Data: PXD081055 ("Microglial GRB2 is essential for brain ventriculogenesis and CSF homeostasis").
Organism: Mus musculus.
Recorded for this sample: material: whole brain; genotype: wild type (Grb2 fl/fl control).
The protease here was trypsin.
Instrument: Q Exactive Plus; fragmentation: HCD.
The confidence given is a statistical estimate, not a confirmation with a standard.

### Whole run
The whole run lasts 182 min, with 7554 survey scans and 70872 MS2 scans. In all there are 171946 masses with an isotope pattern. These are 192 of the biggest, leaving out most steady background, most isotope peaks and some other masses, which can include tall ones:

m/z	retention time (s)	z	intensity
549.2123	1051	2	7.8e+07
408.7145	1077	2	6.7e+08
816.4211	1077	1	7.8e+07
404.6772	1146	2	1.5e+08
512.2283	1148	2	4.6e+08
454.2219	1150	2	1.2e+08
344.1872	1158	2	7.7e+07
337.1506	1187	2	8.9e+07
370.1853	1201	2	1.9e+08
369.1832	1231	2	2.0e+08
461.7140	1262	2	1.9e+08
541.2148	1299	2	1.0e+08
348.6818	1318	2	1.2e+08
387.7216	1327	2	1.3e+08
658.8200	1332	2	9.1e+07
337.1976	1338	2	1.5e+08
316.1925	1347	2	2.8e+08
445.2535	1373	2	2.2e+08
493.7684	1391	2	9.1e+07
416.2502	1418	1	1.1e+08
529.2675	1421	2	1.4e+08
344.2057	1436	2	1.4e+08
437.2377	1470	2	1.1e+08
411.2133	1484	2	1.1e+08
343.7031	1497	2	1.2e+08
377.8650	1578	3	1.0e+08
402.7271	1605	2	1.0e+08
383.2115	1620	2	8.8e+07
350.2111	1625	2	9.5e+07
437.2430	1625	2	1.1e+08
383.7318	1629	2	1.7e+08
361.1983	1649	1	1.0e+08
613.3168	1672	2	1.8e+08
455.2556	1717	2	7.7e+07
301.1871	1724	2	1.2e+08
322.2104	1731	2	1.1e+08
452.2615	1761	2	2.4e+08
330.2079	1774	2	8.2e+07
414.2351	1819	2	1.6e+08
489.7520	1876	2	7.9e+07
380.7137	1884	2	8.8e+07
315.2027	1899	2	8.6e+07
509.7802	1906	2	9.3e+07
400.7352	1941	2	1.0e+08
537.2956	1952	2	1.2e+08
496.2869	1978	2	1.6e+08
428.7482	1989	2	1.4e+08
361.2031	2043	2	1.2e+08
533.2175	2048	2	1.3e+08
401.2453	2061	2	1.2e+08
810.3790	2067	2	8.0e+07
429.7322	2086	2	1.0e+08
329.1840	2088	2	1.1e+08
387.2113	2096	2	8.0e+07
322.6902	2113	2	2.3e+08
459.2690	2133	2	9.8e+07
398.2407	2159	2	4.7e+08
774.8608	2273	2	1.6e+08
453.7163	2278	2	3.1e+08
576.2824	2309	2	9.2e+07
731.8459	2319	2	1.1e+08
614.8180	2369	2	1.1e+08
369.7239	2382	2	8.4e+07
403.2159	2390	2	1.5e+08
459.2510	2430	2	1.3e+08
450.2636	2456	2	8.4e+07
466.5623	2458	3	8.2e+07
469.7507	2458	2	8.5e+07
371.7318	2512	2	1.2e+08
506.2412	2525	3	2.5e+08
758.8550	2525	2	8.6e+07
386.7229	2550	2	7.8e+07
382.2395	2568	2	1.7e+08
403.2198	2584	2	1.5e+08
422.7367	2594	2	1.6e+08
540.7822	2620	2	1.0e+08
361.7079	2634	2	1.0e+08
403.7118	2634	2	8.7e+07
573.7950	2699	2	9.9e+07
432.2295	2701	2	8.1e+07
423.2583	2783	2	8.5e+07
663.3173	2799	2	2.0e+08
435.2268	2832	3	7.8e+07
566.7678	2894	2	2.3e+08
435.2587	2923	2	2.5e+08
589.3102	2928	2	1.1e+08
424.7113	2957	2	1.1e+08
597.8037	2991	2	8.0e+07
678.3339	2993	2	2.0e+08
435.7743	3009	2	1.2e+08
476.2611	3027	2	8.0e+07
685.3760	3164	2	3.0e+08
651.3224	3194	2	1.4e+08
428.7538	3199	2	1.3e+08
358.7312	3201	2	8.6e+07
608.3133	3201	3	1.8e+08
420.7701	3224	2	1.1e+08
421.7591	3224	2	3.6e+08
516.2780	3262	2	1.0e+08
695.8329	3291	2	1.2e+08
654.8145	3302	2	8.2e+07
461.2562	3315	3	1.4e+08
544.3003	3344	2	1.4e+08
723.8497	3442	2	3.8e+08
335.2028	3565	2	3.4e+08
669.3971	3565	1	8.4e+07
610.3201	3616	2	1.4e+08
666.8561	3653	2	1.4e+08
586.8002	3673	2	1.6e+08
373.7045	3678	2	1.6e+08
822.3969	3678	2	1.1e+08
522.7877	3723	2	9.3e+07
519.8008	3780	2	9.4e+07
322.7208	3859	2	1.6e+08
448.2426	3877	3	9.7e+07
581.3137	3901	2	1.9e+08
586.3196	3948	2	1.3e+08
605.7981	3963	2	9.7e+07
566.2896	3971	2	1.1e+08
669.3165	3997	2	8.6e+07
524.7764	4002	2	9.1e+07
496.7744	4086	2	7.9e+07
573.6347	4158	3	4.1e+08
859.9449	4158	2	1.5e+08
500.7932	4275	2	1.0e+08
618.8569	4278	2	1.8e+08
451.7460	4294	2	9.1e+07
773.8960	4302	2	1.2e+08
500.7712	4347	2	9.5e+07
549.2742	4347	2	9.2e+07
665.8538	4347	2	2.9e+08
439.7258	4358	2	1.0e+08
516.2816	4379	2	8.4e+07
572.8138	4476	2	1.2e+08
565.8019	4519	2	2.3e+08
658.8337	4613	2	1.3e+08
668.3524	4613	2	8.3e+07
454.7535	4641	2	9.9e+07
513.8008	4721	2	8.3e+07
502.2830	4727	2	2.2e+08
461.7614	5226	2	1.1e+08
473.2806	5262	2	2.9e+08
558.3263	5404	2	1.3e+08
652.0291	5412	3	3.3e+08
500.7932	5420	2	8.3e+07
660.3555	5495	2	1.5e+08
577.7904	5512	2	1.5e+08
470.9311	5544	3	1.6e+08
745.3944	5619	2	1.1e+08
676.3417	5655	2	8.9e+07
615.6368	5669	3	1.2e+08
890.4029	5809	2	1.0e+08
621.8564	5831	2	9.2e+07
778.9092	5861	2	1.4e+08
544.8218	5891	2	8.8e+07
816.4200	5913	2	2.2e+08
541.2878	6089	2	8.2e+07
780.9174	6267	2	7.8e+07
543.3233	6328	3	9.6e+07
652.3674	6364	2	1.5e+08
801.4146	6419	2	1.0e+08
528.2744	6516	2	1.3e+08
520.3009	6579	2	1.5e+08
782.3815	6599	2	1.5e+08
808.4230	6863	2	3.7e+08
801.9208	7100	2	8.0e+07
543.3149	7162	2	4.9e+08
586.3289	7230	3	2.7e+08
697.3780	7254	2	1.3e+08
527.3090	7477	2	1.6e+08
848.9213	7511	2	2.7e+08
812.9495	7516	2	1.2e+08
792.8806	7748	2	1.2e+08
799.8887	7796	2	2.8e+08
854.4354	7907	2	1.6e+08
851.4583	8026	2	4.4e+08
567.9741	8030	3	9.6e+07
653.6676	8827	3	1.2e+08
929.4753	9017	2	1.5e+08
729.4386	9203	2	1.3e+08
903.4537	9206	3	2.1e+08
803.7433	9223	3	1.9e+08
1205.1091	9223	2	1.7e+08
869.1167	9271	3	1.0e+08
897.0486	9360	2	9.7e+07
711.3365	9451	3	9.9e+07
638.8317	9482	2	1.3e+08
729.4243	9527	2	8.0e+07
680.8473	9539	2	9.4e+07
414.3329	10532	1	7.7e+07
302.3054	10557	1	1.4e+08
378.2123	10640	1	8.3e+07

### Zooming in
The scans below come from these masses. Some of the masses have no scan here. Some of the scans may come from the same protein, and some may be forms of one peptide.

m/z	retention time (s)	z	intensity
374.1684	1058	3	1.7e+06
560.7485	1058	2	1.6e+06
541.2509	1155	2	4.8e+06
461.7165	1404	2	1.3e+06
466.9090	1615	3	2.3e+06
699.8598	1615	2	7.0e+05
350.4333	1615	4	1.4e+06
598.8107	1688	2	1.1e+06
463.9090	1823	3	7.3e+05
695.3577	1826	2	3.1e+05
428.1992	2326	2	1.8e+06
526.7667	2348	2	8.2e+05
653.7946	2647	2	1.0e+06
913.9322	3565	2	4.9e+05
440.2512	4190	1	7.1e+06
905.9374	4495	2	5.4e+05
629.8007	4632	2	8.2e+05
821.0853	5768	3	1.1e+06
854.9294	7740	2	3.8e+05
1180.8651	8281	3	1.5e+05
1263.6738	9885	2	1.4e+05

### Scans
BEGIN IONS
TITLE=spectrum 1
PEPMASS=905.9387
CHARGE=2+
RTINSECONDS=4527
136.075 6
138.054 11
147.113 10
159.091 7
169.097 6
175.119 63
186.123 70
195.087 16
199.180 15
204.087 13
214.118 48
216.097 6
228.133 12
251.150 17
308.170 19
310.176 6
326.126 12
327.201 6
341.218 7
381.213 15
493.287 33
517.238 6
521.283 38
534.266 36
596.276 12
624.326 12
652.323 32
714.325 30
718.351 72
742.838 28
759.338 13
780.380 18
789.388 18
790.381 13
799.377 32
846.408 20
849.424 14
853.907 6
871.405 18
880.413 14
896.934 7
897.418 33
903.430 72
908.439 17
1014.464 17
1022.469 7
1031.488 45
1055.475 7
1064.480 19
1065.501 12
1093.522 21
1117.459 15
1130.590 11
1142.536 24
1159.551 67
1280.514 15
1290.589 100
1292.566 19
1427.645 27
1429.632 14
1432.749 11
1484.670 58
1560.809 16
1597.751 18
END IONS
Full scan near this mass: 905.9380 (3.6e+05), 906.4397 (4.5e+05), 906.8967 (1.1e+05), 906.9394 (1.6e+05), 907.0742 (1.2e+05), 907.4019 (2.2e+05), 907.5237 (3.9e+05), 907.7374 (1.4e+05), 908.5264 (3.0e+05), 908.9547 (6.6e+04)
Matched peaks: 175.119 = y1 +R; 534.266 = y4 +PFD; 718.351 = y6 +PS; 789.388 = y7 +A; 846.408 = y8 +G; 903.430 = y9 +G; 1031.488 = y10 +Q; 1159.551 = y11 +Q; 1290.589 = y12 +M; 1427.645 = y13 +H; 714.325 = y13²⁺; 1484.670 = y14 +G; 742.838 = y14²⁺; 1597.751 = y15 +L; 799.377 = y15²⁺; 214.118 = b2 +NV; 327.201 = b3 +L; 521.283 = b5 +GH; 652.323 = b6 +M; 780.380 = b7 +Q; 908.439 = b8 +Q; 1093.522 = b11 +GGA; 517.238 = y4-NH3; 1014.464 = y10-NH3; 790.381 = y15-H2O²⁺; 310.176 = b3-NH3; 186.123 = a2; 493.287 = a5; 624.326 = a6; 896.934 = p-H2O²⁺; 897.418 = p-NH3²⁺; 169.097 = internal AP; 195.087 = internal GH; 308.170 = internal LGH; 326.126 = internal GHM
Call: NVLGHMQQGGAPSPFDR
ID confidence: very strong
Alternative assignments: nothing close
Protein: ATP-dependent 6-phosphofructokinase, platelet type (Pfkp, Q9WUA3)

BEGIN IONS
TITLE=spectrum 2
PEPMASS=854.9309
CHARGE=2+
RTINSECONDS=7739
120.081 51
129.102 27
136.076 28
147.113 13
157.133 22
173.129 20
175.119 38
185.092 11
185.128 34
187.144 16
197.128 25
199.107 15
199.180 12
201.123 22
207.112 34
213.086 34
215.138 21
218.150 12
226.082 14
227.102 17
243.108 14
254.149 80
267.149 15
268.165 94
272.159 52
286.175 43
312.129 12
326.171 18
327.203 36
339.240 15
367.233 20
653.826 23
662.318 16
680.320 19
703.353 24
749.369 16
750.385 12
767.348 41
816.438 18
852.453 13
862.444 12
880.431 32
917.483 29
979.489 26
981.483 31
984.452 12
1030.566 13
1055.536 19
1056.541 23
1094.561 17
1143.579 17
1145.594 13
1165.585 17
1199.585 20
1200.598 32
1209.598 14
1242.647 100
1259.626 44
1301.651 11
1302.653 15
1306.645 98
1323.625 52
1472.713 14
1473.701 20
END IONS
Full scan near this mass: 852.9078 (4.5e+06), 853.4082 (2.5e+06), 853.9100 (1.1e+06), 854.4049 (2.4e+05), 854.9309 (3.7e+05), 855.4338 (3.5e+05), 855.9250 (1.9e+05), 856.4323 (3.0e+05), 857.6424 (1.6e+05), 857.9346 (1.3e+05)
Matched peaks: 175.119 = y1 +R; 680.320 = y5; 767.348 = y6 +S; 880.431 = y7 +L; 981.483 = y8 +T; 1094.561 = y9 +L; 1209.598 = y10 +D; 1306.645 = y11 +P; 653.826 = y11²⁺; 215.138 = b2 +LT; 272.159 = b3 +G; 1323.625 = b12; 703.353 = y6-CH4SO; 816.438 = y7-CH4SO; 917.483 = y8-CH4SO; 1030.566 = y9-CH4SO; 1145.594 = y10-CH4SO; 1242.647 = y11-CH4SO; 197.128 = b2-H2O; 254.149 = b3-H2O; 1259.626 = b12-CH4SO; 187.144 = a2; 326.171 = internal PDL; 120.081 = F immonium
Call: LTGMPDLTLSFM[Oxidation]NPR
ID confidence: strong
Alternative assignments: nothing close
Protein: AP-3 complex subunit mu-2 (Ap3m2, Q8R2R9)

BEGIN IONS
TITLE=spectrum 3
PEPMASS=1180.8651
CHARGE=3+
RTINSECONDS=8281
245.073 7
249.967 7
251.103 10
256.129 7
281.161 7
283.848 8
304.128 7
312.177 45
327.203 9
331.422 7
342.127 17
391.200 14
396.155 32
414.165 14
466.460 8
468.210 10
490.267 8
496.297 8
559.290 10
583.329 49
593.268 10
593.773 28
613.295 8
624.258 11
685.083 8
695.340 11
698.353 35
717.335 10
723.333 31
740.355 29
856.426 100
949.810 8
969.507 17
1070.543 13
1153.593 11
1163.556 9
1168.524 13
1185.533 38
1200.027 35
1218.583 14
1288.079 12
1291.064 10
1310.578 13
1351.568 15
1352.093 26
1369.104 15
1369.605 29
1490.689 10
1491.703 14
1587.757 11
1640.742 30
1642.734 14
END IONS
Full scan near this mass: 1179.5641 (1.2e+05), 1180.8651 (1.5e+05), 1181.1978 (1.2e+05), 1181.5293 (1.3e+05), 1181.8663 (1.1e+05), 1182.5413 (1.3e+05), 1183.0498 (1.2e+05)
Matched peaks: 312.177 = y2 +HR; 496.297 = y4 +AL; 583.329 = y5 +S; 698.353 = y6 +D; 856.426 = y8 +GT; 969.507 = y9 +I; 1070.543 = y10 +T; 717.335 = y13²⁺ +TDM[Oxidation]; 1490.689 = y14 +G; 1200.027 = y22²⁺; 1351.568 = y25²⁺ +GM[Oxidation]V; 251.103 = b2 +YS; 414.165 = b3 +Y; 740.355 = b6 +LNV; 391.200 = y7-H2O²⁺; 1153.593 = y11-CH4SO; 396.155 = b3-H2O; 624.258 = b5-NH3; 723.333 = b6-NH3; 327.203 = internal LNV; 490.267 = internal YLNV; 1491.703 = y14+i
Call: YSYLNVVGM[Oxidation]VGSIDNDFC[Carbamidomethyl]GTDM[Oxidation]TIGTDSALHR
ID confidence: strong
Alternative assignments: nothing close
Protein: ATP-dependent 6-phosphofructokinase, platelet type (Pfkp, Q9WUA3)

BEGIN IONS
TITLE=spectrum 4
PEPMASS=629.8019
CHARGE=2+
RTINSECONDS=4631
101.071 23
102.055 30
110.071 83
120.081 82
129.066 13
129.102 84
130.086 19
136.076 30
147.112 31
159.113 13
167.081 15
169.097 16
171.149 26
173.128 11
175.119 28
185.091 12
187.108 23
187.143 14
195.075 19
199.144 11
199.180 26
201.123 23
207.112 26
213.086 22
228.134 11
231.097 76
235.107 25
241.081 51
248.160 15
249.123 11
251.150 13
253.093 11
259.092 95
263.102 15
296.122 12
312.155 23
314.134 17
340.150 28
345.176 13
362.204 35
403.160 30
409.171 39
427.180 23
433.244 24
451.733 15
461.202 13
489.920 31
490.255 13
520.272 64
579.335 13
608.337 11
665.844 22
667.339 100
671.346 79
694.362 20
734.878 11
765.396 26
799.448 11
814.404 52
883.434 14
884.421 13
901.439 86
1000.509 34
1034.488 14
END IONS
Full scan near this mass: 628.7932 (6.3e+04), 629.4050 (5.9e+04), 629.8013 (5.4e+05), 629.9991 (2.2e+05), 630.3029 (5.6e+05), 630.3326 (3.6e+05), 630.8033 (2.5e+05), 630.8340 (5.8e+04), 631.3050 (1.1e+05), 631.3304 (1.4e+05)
Matched peaks: 147.112 = y1 +K; 248.160 = y2 +T; 362.204 = y3 +N; 433.244 = y4 +A; 520.272 = y5 +S; 667.339 = y6 +F; 814.404 = y7 +F; 901.439 = y8 +S; 1000.509 = y9 +V; 259.092 = b2 +EE; 129.102 = y1-H2O; 130.086 = y1-NH3; 345.176 = y3-NH3; 883.434 = y8-H2O; 884.421 = y8-NH3; 241.081 = b2-H2O; 340.150 = b3-H2O; 427.180 = b4-H2O; 102.055 = a1; 231.097 = a2; 159.113 = internal VS-CO; 169.097 = internal VS-H2O; 187.108 = internal VS; 207.112 = internal SF-CO; 235.107 = internal SF; 120.081 = F immonium
Call: EEVSFFSANTK
ID confidence: very strong
Alternative assignments: nothing close
Protein: Inactive phospholipase C-like protein 2 (Plcl2, Q8K394)

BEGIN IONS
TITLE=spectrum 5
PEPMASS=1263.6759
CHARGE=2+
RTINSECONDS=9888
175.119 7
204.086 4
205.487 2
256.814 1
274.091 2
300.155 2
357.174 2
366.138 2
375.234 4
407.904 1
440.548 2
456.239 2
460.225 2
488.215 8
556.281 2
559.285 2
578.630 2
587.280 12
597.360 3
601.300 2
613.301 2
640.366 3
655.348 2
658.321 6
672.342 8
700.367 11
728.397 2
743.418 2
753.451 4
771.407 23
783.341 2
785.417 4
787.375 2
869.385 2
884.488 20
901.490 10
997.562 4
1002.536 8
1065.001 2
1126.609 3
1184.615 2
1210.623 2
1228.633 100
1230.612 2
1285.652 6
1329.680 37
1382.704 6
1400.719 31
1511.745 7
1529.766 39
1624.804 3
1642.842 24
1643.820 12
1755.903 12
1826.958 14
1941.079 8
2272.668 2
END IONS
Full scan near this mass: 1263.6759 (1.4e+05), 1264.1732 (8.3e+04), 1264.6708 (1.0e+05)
Matched peaks: 175.119 = y1 +R; 375.234 = y3 +SL; 901.490 = y8; 1002.536 = y9 +T; 1228.633 = y11 +PE; 1329.680 = y12 +T; 1400.719 = y13 +A; 1529.766 = y14 +E; 1642.842 = y15 +L; 1826.958 = y17 +AL; 488.215 = b5; 587.280 = b6 +V; 700.367 = b7 +I; 771.407 = b8 +A; 884.488 = b9 +L; 997.562 = b10 +L; 1126.609 = b11 +E; 1210.623 = y11-H2O; 1382.704 = y13-H2O; 1511.745 = y14-H2O; 460.225 = a5; 559.285 = a6; 300.155 = internal VEA; 357.174 = internal GVEA
Call: MGVEAVIALLEATPETPAC[Carbamidomethyl]VVSLR
ID confidence: strong
Alternative assignments: nothing close
Protein: ATP-dependent 6-phosphofructokinase, platelet type (Pfkp, Q9WUA3)

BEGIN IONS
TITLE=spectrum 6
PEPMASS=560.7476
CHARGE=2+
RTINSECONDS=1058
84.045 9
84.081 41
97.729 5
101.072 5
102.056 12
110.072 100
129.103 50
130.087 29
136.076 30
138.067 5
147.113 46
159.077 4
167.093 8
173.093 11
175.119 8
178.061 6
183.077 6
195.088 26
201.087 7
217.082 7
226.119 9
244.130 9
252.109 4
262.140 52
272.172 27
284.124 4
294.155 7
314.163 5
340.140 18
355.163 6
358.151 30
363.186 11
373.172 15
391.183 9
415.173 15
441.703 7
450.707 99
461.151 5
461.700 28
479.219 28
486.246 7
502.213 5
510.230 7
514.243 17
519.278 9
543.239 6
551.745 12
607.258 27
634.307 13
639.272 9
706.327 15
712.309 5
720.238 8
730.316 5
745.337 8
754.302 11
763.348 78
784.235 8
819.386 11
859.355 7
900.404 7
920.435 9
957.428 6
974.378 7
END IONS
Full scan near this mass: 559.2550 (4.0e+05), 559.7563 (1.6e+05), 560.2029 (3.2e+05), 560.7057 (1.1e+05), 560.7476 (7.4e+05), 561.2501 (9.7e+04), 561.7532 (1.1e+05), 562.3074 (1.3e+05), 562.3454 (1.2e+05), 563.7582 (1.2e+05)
Matched peaks: 147.113 = y1 +K; 262.140 = y2 +D; 391.183 = y3 +E; 607.258 = y5 +SE; 706.327 = y6 +V; 763.348 = y7 +G; 900.404 = y8 +H; 450.707 = y8²⁺; 957.428 = y9 +G; 479.219 = y9²⁺; 358.151 = b3 +YGH; 415.173 = b4 +G; 514.243 = b5 +V; 730.316 = b7 +SE; 859.355 = b8 +E; 974.378 = b9 +D; 129.103 = y1-H2O; 130.087 = y1-NH3; 244.130 = y2-H2O; 373.172 = y3-H2O; 502.213 = y4-H2O; 745.337 = y7-H2O; 441.703 = y8-H2O²⁺; 340.140 = b3-H2O; 712.309 = b7-H2O; 486.246 = a5; 551.745 = p-H2O²⁺; 167.093 = internal GH-CO; 195.088 = internal GH; 217.082 = internal SE; 252.109 = internal GHG; 294.155 = internal HGV; 461.151 = internal SEED; 84.045 = E-H2O immonium; 84.081 = K-NH3 immonium; 102.056 = E immonium; 110.072 = H immonium; 136.076 = Y immonium
Call: YGHGVSEEDK
ID confidence: very strong
Alternative assignments: nothing close
Protein: Contactin-1 (Cntn1, P12960)

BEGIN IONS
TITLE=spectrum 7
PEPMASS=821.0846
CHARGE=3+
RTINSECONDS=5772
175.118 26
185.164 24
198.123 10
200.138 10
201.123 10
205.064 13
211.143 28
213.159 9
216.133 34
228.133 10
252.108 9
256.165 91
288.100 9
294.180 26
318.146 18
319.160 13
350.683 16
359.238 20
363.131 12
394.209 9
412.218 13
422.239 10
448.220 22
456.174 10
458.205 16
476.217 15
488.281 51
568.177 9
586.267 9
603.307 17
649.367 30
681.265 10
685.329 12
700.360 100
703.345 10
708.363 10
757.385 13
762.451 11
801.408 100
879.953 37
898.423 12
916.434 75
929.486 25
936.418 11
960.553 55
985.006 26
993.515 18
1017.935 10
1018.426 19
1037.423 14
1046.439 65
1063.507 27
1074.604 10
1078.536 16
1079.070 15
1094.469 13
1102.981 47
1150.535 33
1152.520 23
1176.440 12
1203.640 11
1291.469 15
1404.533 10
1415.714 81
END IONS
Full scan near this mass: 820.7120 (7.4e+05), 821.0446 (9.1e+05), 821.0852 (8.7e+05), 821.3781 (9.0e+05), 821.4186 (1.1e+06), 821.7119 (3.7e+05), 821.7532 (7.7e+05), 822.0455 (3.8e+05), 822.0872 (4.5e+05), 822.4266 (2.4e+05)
Matched peaks: 294.180 = y2 +FK; 422.239 = y3 +Q; 649.367 = y5 +NL; 762.451 = y6 +I; 960.553 = y8 +PT; 1074.604 = y9 +N; 1203.640 = y10 +E; 1415.714 = y12 +PD; 708.363 = y12²⁺; 879.953 = y16²⁺; 929.486 = y17²⁺ +V; 993.515 = y18²⁺ +Q; 363.131 = b4; 476.217 = b5 +L; 703.345 = b7 +QV; 985.006 = y18-NH3²⁺; 288.100 = b3-H2O; 412.218 = b5-CH4SO; 458.205 = b5-H2O; 586.267 = b6-H2O; 685.329 = b7-H2O; 898.423 = b18-NH3²⁺; 448.220 = a5; 228.133 = internal VGA; 318.146 = internal M[Oxidation]GL; 456.174 = internal PDEN
Call: GTM[Oxidation]GLQVGASKPDENPTINLQFK
ID confidence: very strong
Alternative assignments: nothing close
Protein: AP-3 complex subunit mu-2 (Ap3m2, Q8R2R9)

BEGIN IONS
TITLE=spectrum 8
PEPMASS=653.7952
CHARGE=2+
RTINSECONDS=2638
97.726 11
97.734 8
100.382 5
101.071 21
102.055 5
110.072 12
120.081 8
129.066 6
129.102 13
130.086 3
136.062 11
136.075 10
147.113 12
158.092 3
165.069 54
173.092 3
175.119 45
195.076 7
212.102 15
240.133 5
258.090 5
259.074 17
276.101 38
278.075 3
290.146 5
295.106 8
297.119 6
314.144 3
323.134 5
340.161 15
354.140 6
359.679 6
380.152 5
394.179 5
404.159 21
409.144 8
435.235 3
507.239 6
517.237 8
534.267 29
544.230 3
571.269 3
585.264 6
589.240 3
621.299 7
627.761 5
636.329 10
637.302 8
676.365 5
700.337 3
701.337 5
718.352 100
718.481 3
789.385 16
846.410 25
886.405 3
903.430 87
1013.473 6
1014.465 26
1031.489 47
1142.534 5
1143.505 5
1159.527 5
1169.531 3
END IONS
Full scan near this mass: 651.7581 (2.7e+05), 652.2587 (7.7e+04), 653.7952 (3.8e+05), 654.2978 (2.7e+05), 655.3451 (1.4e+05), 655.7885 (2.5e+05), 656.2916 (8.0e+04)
Against scan 1, this peptide measures about 504.29 Da lighter. The peaks in common include scan 1's y1, y4, y6, y7, y8, y9 and y10. Shifted by that mass: scan 1's b7 to 276.101 (b2 here), b8 to 404.159 (b3 here), b11 to 589.240 (b6 here).
Matched peaks: 175.119 = y1 +R; 290.146 = y2 +D; 534.267 = y4 +PF; 621.299 = y5 +S; 718.352 = y6 +P; 359.679 = y6²⁺; 789.385 = y7 +A; 846.410 = y8 +G; 903.430 = y9 +G; 1031.489 = y10 +Q; 276.101 = b2 +M[Oxidation]Q; 404.159 = b3 +Q; 589.240 = b6 +GGA; 158.092 = y1-NH3; 517.237 = y4-NH3; 700.337 = y6-H2O; 886.405 = y9-NH3; 1013.473 = y10-H2O; 1014.465 = y10-NH3; 507.239 = y10-H2O²⁺; 571.269 = y11-H2O²⁺; 212.102 = b2-CH4SO; 258.090 = b2-H2O; 259.074 = b2-NH3; 340.161 = b3-CH4SO; 129.066 = internal GA; 314.144 = internal QQG; 101.071 = Q immonium; 120.081 = F immonium
Call: M[Oxidation]QQGGAPSPFDR
ID confidence: very strong
Alternative assignments: nothing close
Protein: ATP-dependent 6-phosphofructokinase, platelet type (Pfkp, Q9WUA3)

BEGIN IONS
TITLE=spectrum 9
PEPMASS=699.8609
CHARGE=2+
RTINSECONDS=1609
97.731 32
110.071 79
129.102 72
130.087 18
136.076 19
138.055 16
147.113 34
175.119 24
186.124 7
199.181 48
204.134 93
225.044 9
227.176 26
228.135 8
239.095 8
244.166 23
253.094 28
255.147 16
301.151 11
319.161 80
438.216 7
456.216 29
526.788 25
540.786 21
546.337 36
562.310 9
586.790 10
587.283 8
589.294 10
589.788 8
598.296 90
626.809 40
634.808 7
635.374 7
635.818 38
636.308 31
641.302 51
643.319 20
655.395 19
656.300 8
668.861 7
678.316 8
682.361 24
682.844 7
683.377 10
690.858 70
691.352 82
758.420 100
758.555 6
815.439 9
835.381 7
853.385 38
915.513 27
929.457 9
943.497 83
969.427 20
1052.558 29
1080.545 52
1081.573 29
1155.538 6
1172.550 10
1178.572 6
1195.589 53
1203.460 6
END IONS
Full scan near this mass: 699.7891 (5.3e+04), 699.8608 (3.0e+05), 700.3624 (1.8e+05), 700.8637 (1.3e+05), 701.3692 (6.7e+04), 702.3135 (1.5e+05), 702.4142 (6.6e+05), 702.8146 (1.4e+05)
Matched peaks: 147.113 = y1 +K; 204.134 = y2 +G; 319.161 = y3 +D; 456.216 = y4 +H; 641.302 = y6 +GQ; 853.385 = y8 +PD; 1172.550 = y10 +YR; 643.319 = y11²⁺ +L; 227.176 = b2 +IL; 546.337 = b4 +YR; 758.420 = b6 +PD; 815.439 = b7 +G; 943.497 = b8 +Q; 1080.545 = b9 +H; 540.786 = b9²⁺; 1195.589 = b10 +D; 598.296 = b10²⁺; 626.809 = b11²⁺ +G; 129.102 = y1-H2O; 130.087 = y1-NH3; 186.124 = y2-H2O; 301.151 = y3-H2O; 438.216 = y4-H2O; 835.381 = y8-H2O; 634.808 = y11-NH3²⁺; 1178.572 = b10-NH3; 589.294 = b10-H2O²⁺; 589.788 = b10-NH3²⁺; 199.181 = a2; 1052.558 = a9; 690.858 = p-H2O²⁺; 691.352 = p-NH3²⁺; 253.094 = internal HD; 110.071 = H immonium; 136.076 = Y immonium
Call: ILYRPDGQHDGK
ID confidence: very strong
Alternative assignments: nothing close
Protein: Contactin-1 (Cntn1, P12960)

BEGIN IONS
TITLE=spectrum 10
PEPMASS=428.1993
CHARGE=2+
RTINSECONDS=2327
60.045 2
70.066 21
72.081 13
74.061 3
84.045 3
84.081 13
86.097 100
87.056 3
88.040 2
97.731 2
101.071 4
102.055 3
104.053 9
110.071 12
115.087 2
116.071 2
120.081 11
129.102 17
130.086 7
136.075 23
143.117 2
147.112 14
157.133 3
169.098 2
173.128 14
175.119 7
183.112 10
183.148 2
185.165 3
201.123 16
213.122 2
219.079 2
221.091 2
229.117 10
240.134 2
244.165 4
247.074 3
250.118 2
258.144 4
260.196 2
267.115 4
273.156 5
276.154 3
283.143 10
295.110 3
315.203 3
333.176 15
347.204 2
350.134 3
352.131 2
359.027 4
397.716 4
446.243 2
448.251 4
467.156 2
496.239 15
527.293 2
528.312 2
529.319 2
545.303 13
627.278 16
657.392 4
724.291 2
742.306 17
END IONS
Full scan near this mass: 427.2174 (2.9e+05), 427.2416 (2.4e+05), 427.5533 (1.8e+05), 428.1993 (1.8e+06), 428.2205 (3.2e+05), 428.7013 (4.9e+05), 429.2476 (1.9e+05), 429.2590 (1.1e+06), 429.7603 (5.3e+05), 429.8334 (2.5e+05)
Matched peaks: 147.112 = y1 +K; 276.154 = y2 +E; 333.176 = y3 +G; 496.239 = y4 +Y; 627.278 = y5 +M; 742.306 = y6 +D; 229.117 = b2 +LD; 129.102 = y1-H2O; 130.086 = y1-NH3; 258.144 = y2-H2O; 724.291 = y6-H2O; 201.123 = a2; 219.079 = internal DM-CO; 221.091 = internal YG; 247.074 = internal DM; 267.115 = internal MY-CO; 295.110 = internal MY; 350.134 = internal YGE; 352.131 = internal MYG; 467.156 = internal DMYG; 84.045 = E-H2O immonium; 84.081 = K-NH3 immonium; 86.097 = L/I immonium; 88.040 = D immonium; 102.055 = E immonium; 104.053 = M immonium; 136.075 = Y immonium
Call: LDMYGEK
ID confidence: very strong
Alternative assignments: nothing close
Protein: AP-3 complex subunit mu-2 (Ap3m2, Q8R2R9) (or a close relative)

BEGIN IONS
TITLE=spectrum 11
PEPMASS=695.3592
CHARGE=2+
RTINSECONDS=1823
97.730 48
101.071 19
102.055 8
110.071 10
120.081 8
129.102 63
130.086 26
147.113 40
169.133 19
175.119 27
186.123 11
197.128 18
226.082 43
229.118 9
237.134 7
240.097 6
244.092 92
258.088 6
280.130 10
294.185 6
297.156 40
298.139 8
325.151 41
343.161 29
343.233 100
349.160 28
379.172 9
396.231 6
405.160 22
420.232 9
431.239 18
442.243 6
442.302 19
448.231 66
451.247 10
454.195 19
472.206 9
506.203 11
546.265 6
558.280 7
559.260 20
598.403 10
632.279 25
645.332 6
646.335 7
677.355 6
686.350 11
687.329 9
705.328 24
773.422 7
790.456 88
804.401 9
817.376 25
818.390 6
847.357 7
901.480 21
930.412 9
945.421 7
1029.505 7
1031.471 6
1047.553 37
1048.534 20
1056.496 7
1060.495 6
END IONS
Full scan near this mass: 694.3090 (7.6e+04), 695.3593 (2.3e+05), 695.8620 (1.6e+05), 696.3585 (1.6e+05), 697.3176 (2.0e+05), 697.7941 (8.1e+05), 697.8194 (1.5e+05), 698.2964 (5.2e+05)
Matched peaks: 147.113 = y1 +K; 343.233 = y3 +PV; 442.302 = y4 +V; 790.456 = y7 +PNH; 1047.553 = y9 +EQ; 244.092 = b2 +EN; 343.161 = b3 +V; 472.206 = b4 +E; 129.102 = y1-H2O; 130.086 = y1-NH3; 901.480 = y8-NH3; 451.247 = y8-NH3²⁺; 226.082 = b2-H2O; 325.151 = b3-H2O; 454.195 = b4-H2O; 930.412 = b8-H2O; 102.055 = a1; 686.350 = p-H2O²⁺; 169.133 = internal VP-CO; 197.128 = internal VP; 229.118 = internal VE; 237.134 = internal HV; 349.160 = internal PNH; 448.231 = internal PNHV; 101.071 = Q immonium; 110.071 = H immonium
Call: ENVEQPNHVPVK
ID confidence: very strong
Alternative assignments: nothing close
Protein: Inactive phospholipase C-like protein 2 (Plcl2, Q8K394)

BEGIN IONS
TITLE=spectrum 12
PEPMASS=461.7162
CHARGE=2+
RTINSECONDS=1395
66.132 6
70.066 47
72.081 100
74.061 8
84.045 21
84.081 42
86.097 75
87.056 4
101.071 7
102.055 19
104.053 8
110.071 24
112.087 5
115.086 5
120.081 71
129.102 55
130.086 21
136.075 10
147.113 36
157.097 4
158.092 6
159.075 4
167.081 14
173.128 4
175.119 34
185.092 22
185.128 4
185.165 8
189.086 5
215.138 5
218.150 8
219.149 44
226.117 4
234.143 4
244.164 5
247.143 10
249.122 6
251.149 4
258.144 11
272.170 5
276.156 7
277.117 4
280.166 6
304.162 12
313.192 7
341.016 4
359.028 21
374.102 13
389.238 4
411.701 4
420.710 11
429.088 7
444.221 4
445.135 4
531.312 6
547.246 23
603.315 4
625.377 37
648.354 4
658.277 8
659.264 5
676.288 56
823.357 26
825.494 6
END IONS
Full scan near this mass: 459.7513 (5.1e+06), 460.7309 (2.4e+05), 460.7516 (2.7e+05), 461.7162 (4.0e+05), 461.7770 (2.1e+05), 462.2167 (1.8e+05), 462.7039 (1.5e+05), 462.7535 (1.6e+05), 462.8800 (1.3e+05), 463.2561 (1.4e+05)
Matched peaks: 175.119 = y1 +R; 304.162 = y2 +E; 547.246 = y4 +NE; 676.288 = y5 +E; 823.357 = y6 +F; 247.143 = b2 +VF; 158.092 = y1-NH3; 658.277 = y5-H2O; 659.264 = y5-NH3; 219.149 = a2; 72.081 = V immonium; 84.045 = E-H2O immonium; 87.056 = N immonium; 102.055 = E immonium; 112.087 = R-NH3 immonium; 120.081 = F immonium
Call: VFENEER
ID confidence: very strong
Alternative assignments: nothing close
Protein: Gamma-soluble NSF attachment protein (Napg, Q9CWZ7)

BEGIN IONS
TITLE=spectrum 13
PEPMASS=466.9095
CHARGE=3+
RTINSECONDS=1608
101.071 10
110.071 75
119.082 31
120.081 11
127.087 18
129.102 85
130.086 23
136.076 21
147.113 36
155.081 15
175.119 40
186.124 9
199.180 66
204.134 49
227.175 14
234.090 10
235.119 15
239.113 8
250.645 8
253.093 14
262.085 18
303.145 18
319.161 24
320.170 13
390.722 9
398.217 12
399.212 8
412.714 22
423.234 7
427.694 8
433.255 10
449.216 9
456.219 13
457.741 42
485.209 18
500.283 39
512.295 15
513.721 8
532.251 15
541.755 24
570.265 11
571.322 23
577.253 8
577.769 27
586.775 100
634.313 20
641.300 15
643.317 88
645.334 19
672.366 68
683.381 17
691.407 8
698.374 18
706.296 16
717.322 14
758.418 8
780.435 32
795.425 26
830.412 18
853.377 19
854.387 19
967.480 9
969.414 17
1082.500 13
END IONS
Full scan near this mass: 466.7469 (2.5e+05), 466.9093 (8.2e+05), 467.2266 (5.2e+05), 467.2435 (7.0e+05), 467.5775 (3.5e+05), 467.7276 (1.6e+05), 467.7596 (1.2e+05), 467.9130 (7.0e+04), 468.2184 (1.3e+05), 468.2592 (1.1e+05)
Same neutral mass as scan 9, in a different charge state and at about the same time. Recurring here: scan 9's b6, y1, y2, y3, y4, y6, y8 and y11²⁺.
Matched peaks: 147.113 = y1 +K; 204.134 = y2 +G; 319.161 = y3 +D; 456.219 = y4 +H; 641.300 = y6 +GQ; 853.377 = y8 +PD; 586.775 = y10²⁺ +YR; 643.317 = y11²⁺ +L; 227.175 = b2 +IL; 758.418 = b6; 129.102 = y1-H2O; 130.086 = y1-NH3; 186.124 = y2-H2O; 577.769 = y10-H2O²⁺; 634.313 = y11-H2O²⁺; 199.180 = a2; 253.093 = internal HD; 320.170 = internal YR; 433.255 = internal LYR; 532.251 = internal YRPD; 101.071 = Q immonium; 110.071 = H immonium; 136.076 = Y immonium; 854.387 = y8+i
Call: ILYRPDGQHDGK
ID confidence: very strong
Alternative assignments: nothing close
Protein: Contactin-1 (Cntn1, P12960)

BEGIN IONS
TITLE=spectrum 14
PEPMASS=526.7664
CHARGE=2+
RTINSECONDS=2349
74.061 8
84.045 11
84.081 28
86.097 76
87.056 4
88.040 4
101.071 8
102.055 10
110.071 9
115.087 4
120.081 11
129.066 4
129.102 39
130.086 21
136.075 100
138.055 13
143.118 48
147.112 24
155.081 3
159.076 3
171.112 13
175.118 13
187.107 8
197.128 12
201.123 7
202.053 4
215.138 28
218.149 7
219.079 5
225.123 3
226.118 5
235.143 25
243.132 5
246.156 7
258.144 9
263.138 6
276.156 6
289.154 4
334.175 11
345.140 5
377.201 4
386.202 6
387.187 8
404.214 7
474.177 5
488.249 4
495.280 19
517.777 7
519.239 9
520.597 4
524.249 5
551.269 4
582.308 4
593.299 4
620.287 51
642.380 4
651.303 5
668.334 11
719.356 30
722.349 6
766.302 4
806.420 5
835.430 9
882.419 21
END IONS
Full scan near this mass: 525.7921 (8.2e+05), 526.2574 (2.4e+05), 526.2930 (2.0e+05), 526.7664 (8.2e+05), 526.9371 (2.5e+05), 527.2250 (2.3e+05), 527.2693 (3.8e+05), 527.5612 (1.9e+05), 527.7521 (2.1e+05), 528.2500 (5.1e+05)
Matched peaks: 147.112 = y1 +K; 276.156 = y2 +E; 404.214 = y3 +Q; 519.239 = y4 +D; 620.287 = y5 +T; 719.356 = y6 +V; 882.419 = y7 +Y; 171.112 = b2 +GL; 334.175 = b3 +Y; 129.102 = y1-H2O; 130.086 = y1-NH3; 258.144 = y2-H2O; 386.202 = y3-H2O; 387.187 = y3-NH3; 143.118 = a2; 201.123 = internal VT; 235.143 = internal YV-CO; 263.138 = internal YV; 345.140 = internal TDQ; 74.061 = T immonium; 84.045 = E-H2O immonium; 84.081 = K-NH3 immonium; 86.097 = L/I immonium; 88.040 = D immonium; 101.071 = Q immonium; 102.055 = E immonium; 136.075 = Y immonium
Call: GLYVTDQEK
ID confidence: very strong
Alternative assignments: nothing close
Protein: Calmodulin-regulated spectrin-associated protein 2 (Camsap2, Q8C1B1)

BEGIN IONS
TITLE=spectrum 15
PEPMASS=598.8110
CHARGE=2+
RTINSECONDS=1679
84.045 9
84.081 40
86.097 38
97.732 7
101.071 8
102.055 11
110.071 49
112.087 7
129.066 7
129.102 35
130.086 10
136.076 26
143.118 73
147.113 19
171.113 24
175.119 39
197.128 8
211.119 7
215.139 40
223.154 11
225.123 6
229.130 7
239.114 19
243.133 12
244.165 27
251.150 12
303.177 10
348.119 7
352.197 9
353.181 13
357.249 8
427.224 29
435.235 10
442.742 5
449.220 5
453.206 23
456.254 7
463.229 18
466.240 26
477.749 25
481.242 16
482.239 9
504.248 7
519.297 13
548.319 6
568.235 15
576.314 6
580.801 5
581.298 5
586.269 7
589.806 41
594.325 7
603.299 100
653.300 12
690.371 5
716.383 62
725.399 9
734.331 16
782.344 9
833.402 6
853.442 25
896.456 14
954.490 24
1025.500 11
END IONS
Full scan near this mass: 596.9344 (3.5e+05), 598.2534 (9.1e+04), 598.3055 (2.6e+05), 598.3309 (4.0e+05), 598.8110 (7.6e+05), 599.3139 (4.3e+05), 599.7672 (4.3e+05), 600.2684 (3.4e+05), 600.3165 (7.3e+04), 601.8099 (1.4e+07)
Matched peaks: 175.119 = y1 +R; 303.177 = y2 +Q; 466.240 = y3 +Y; 603.299 = y4 +H; 716.383 = y5 +I; 853.442 = y6 +H; 427.224 = y6²⁺; 954.490 = y7 +T; 477.749 = y7²⁺; 243.133 = b2 +EI; 481.242 = b4 +TH; 594.325 = b5 +I; 586.269 = y4-NH3; 225.123 = b2-H2O; 463.229 = b4-H2O; 576.314 = b5-H2O; 102.055 = a1; 215.139 = a2; 589.806 = p-H2O²⁺; 211.119 = internal TH-CO; 223.154 = internal HI-CO; 239.114 = internal TH; 251.150 = internal HI; 352.197 = internal ITH; 84.045 = E-H2O immonium; 86.097 = L/I immonium; 101.071 = Q immonium; 110.071 = H immonium; 112.087 = R-NH3 immonium; 136.076 = Y immonium
Call: EITHIHYQR
ID confidence: very strong
Alternative assignments: nothing close
Protein: Contactin-1 (Cntn1, P12960)

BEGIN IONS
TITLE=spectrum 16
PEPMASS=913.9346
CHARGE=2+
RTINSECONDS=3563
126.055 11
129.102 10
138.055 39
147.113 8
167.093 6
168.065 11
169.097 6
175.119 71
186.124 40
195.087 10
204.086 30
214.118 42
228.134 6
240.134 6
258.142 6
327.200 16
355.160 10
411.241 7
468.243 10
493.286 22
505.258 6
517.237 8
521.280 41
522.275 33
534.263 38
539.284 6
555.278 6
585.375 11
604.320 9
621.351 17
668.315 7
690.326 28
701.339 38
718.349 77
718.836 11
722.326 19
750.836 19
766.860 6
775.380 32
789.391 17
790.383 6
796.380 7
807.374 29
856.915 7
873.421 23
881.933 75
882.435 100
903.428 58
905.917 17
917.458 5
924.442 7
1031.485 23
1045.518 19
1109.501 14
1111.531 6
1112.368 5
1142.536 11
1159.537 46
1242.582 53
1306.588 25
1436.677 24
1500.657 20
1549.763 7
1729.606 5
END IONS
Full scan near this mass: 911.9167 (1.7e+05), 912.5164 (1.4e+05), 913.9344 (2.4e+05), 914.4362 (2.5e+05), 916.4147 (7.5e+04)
Compared with scan 1, the neutral mass is about 15.99 Da heavier. Recurring here: that scan's b5, y1, y4, y6, y7, y9, y10 and y11. Shifted by that mass: scan 1's b6 to 668.315, b7 to 796.380, b8 to 924.442, b11 to 1109.501, y12 to 1306.588.
Matched peaks: 175.119 = y1 +R; 534.263 = y4 +PFD; 718.349 = y6 +PS; 789.391 = y7 +A; 903.428 = y9 +GG; 1031.485 = y10 +Q; 1159.537 = y11 +Q; 1306.588 = y12 +M[Oxidation]; 722.326 = y13²⁺ +H; 1500.657 = y14 +G; 750.836 = y14²⁺; 807.374 = y15²⁺ +L; 856.915 = y16²⁺ +V; 214.118 = b2 +NV; 327.200 = b3 +L; 521.280 = b5 +GH; 668.315 = b6 +M[Oxidation]; 796.380 = b7 +Q; 924.442 = b8 +Q; 1109.501 = b11 +GGA; 517.237 = y4-NH3; 1142.536 = y11-NH3; 1242.582 = y12-CH4SO; 690.326 = y13-CH4SO²⁺; 718.836 = y14-CH4SO²⁺; 775.380 = y15-CH4SO²⁺; 604.320 = b6-CH4SO; 917.458 = b9-CH4SO; 1045.518 = b11-CH4SO; 186.124 = a2; 493.286 = a5; 881.933 = p-CH4SO²⁺; 167.093 = internal GH-CO; 169.097 = internal AP; 195.087 = internal GH; 882.435 = p-CH4SO²⁺+i
Call: NVLGHM[Oxidation]QQGGAPSPFDR
ID confidence: very strong
Alternative assignments: nothing close
Protein: ATP-dependent 6-phosphofructokinase, platelet type (Pfkp, Q9WUA3)

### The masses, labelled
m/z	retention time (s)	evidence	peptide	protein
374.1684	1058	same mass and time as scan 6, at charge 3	YGHGVSEEDK	Cntn1
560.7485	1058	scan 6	YGHGVSEEDK	Cntn1
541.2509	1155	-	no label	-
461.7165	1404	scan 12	VFENEER	Napg
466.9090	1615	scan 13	ILYRPDGQHDGK	Cntn1
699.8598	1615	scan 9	ILYRPDGQHDGK	Cntn1
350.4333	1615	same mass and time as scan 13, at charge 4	ILYRPDGQHDGK	Cntn1
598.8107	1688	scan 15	EITHIHYQR	Cntn1
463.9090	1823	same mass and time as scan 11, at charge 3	ENVEQPNHVPVK	Plcl2
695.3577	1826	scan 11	ENVEQPNHVPVK	Plcl2
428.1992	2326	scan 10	LDMYGEK	Ap3m2 (or a close relative)
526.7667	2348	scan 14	GLYVTDQEK	Camsap2
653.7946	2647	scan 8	M[Oxidation]QQGGAPSPFDR	Pfkp
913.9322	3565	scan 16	NVLGHM[Oxidation]QQGGAPSPFDR	Pfkp
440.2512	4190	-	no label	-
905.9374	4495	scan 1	NVLGHMQQGGAPSPFDR	Pfkp
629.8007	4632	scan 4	EEVSFFSANTK	Plcl2
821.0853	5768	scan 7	GTM[Oxidation]GLQVGASKPDENPTINLQFK	Ap3m2
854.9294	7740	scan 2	LTGMPDLTLSFM[Oxidation]NPR	Ap3m2
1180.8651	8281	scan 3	YSYLNVVGM[Oxidation]VGSIDNDFC[Carbamidomethyl]GTDM[Oxidation]TIGTDSALHR	Pfkp
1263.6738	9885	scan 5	MGVEAVIALLEATPETPAC[Carbamidomethyl]VVSLR	Pfkp

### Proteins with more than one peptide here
- Scans 1, 3, 5, 8 and 16: 4 peptides of ATP-dependent 6-phosphofructokinase, platelet type (Pfkp, Q9WUA3). These scans cover residues 161-192, 324-347 and 666-682 of its 784 residues.
- Scans 2, 7 and 10: 3 peptides of AP-3 complex subunit mu-2 (Ap3m2, Q8R2R9). These scans cover residues 212-226, 356-378 and 392-398 of its 418 residues. 1 of the peptides could also come from a close relative.
- Scans 4 and 11: 2 peptides of Inactive phospholipase C-like protein 2 (Plcl2, Q8K394). These scans cover residues 600-611 and 736-746 of its 1128 residues.
- Scans 6, 9, 13 and 15: 3 peptides of Contactin-1 (Cntn1, P12960). These scans cover residues 28-37, 552-560 and 944-955 of its 1020 residues.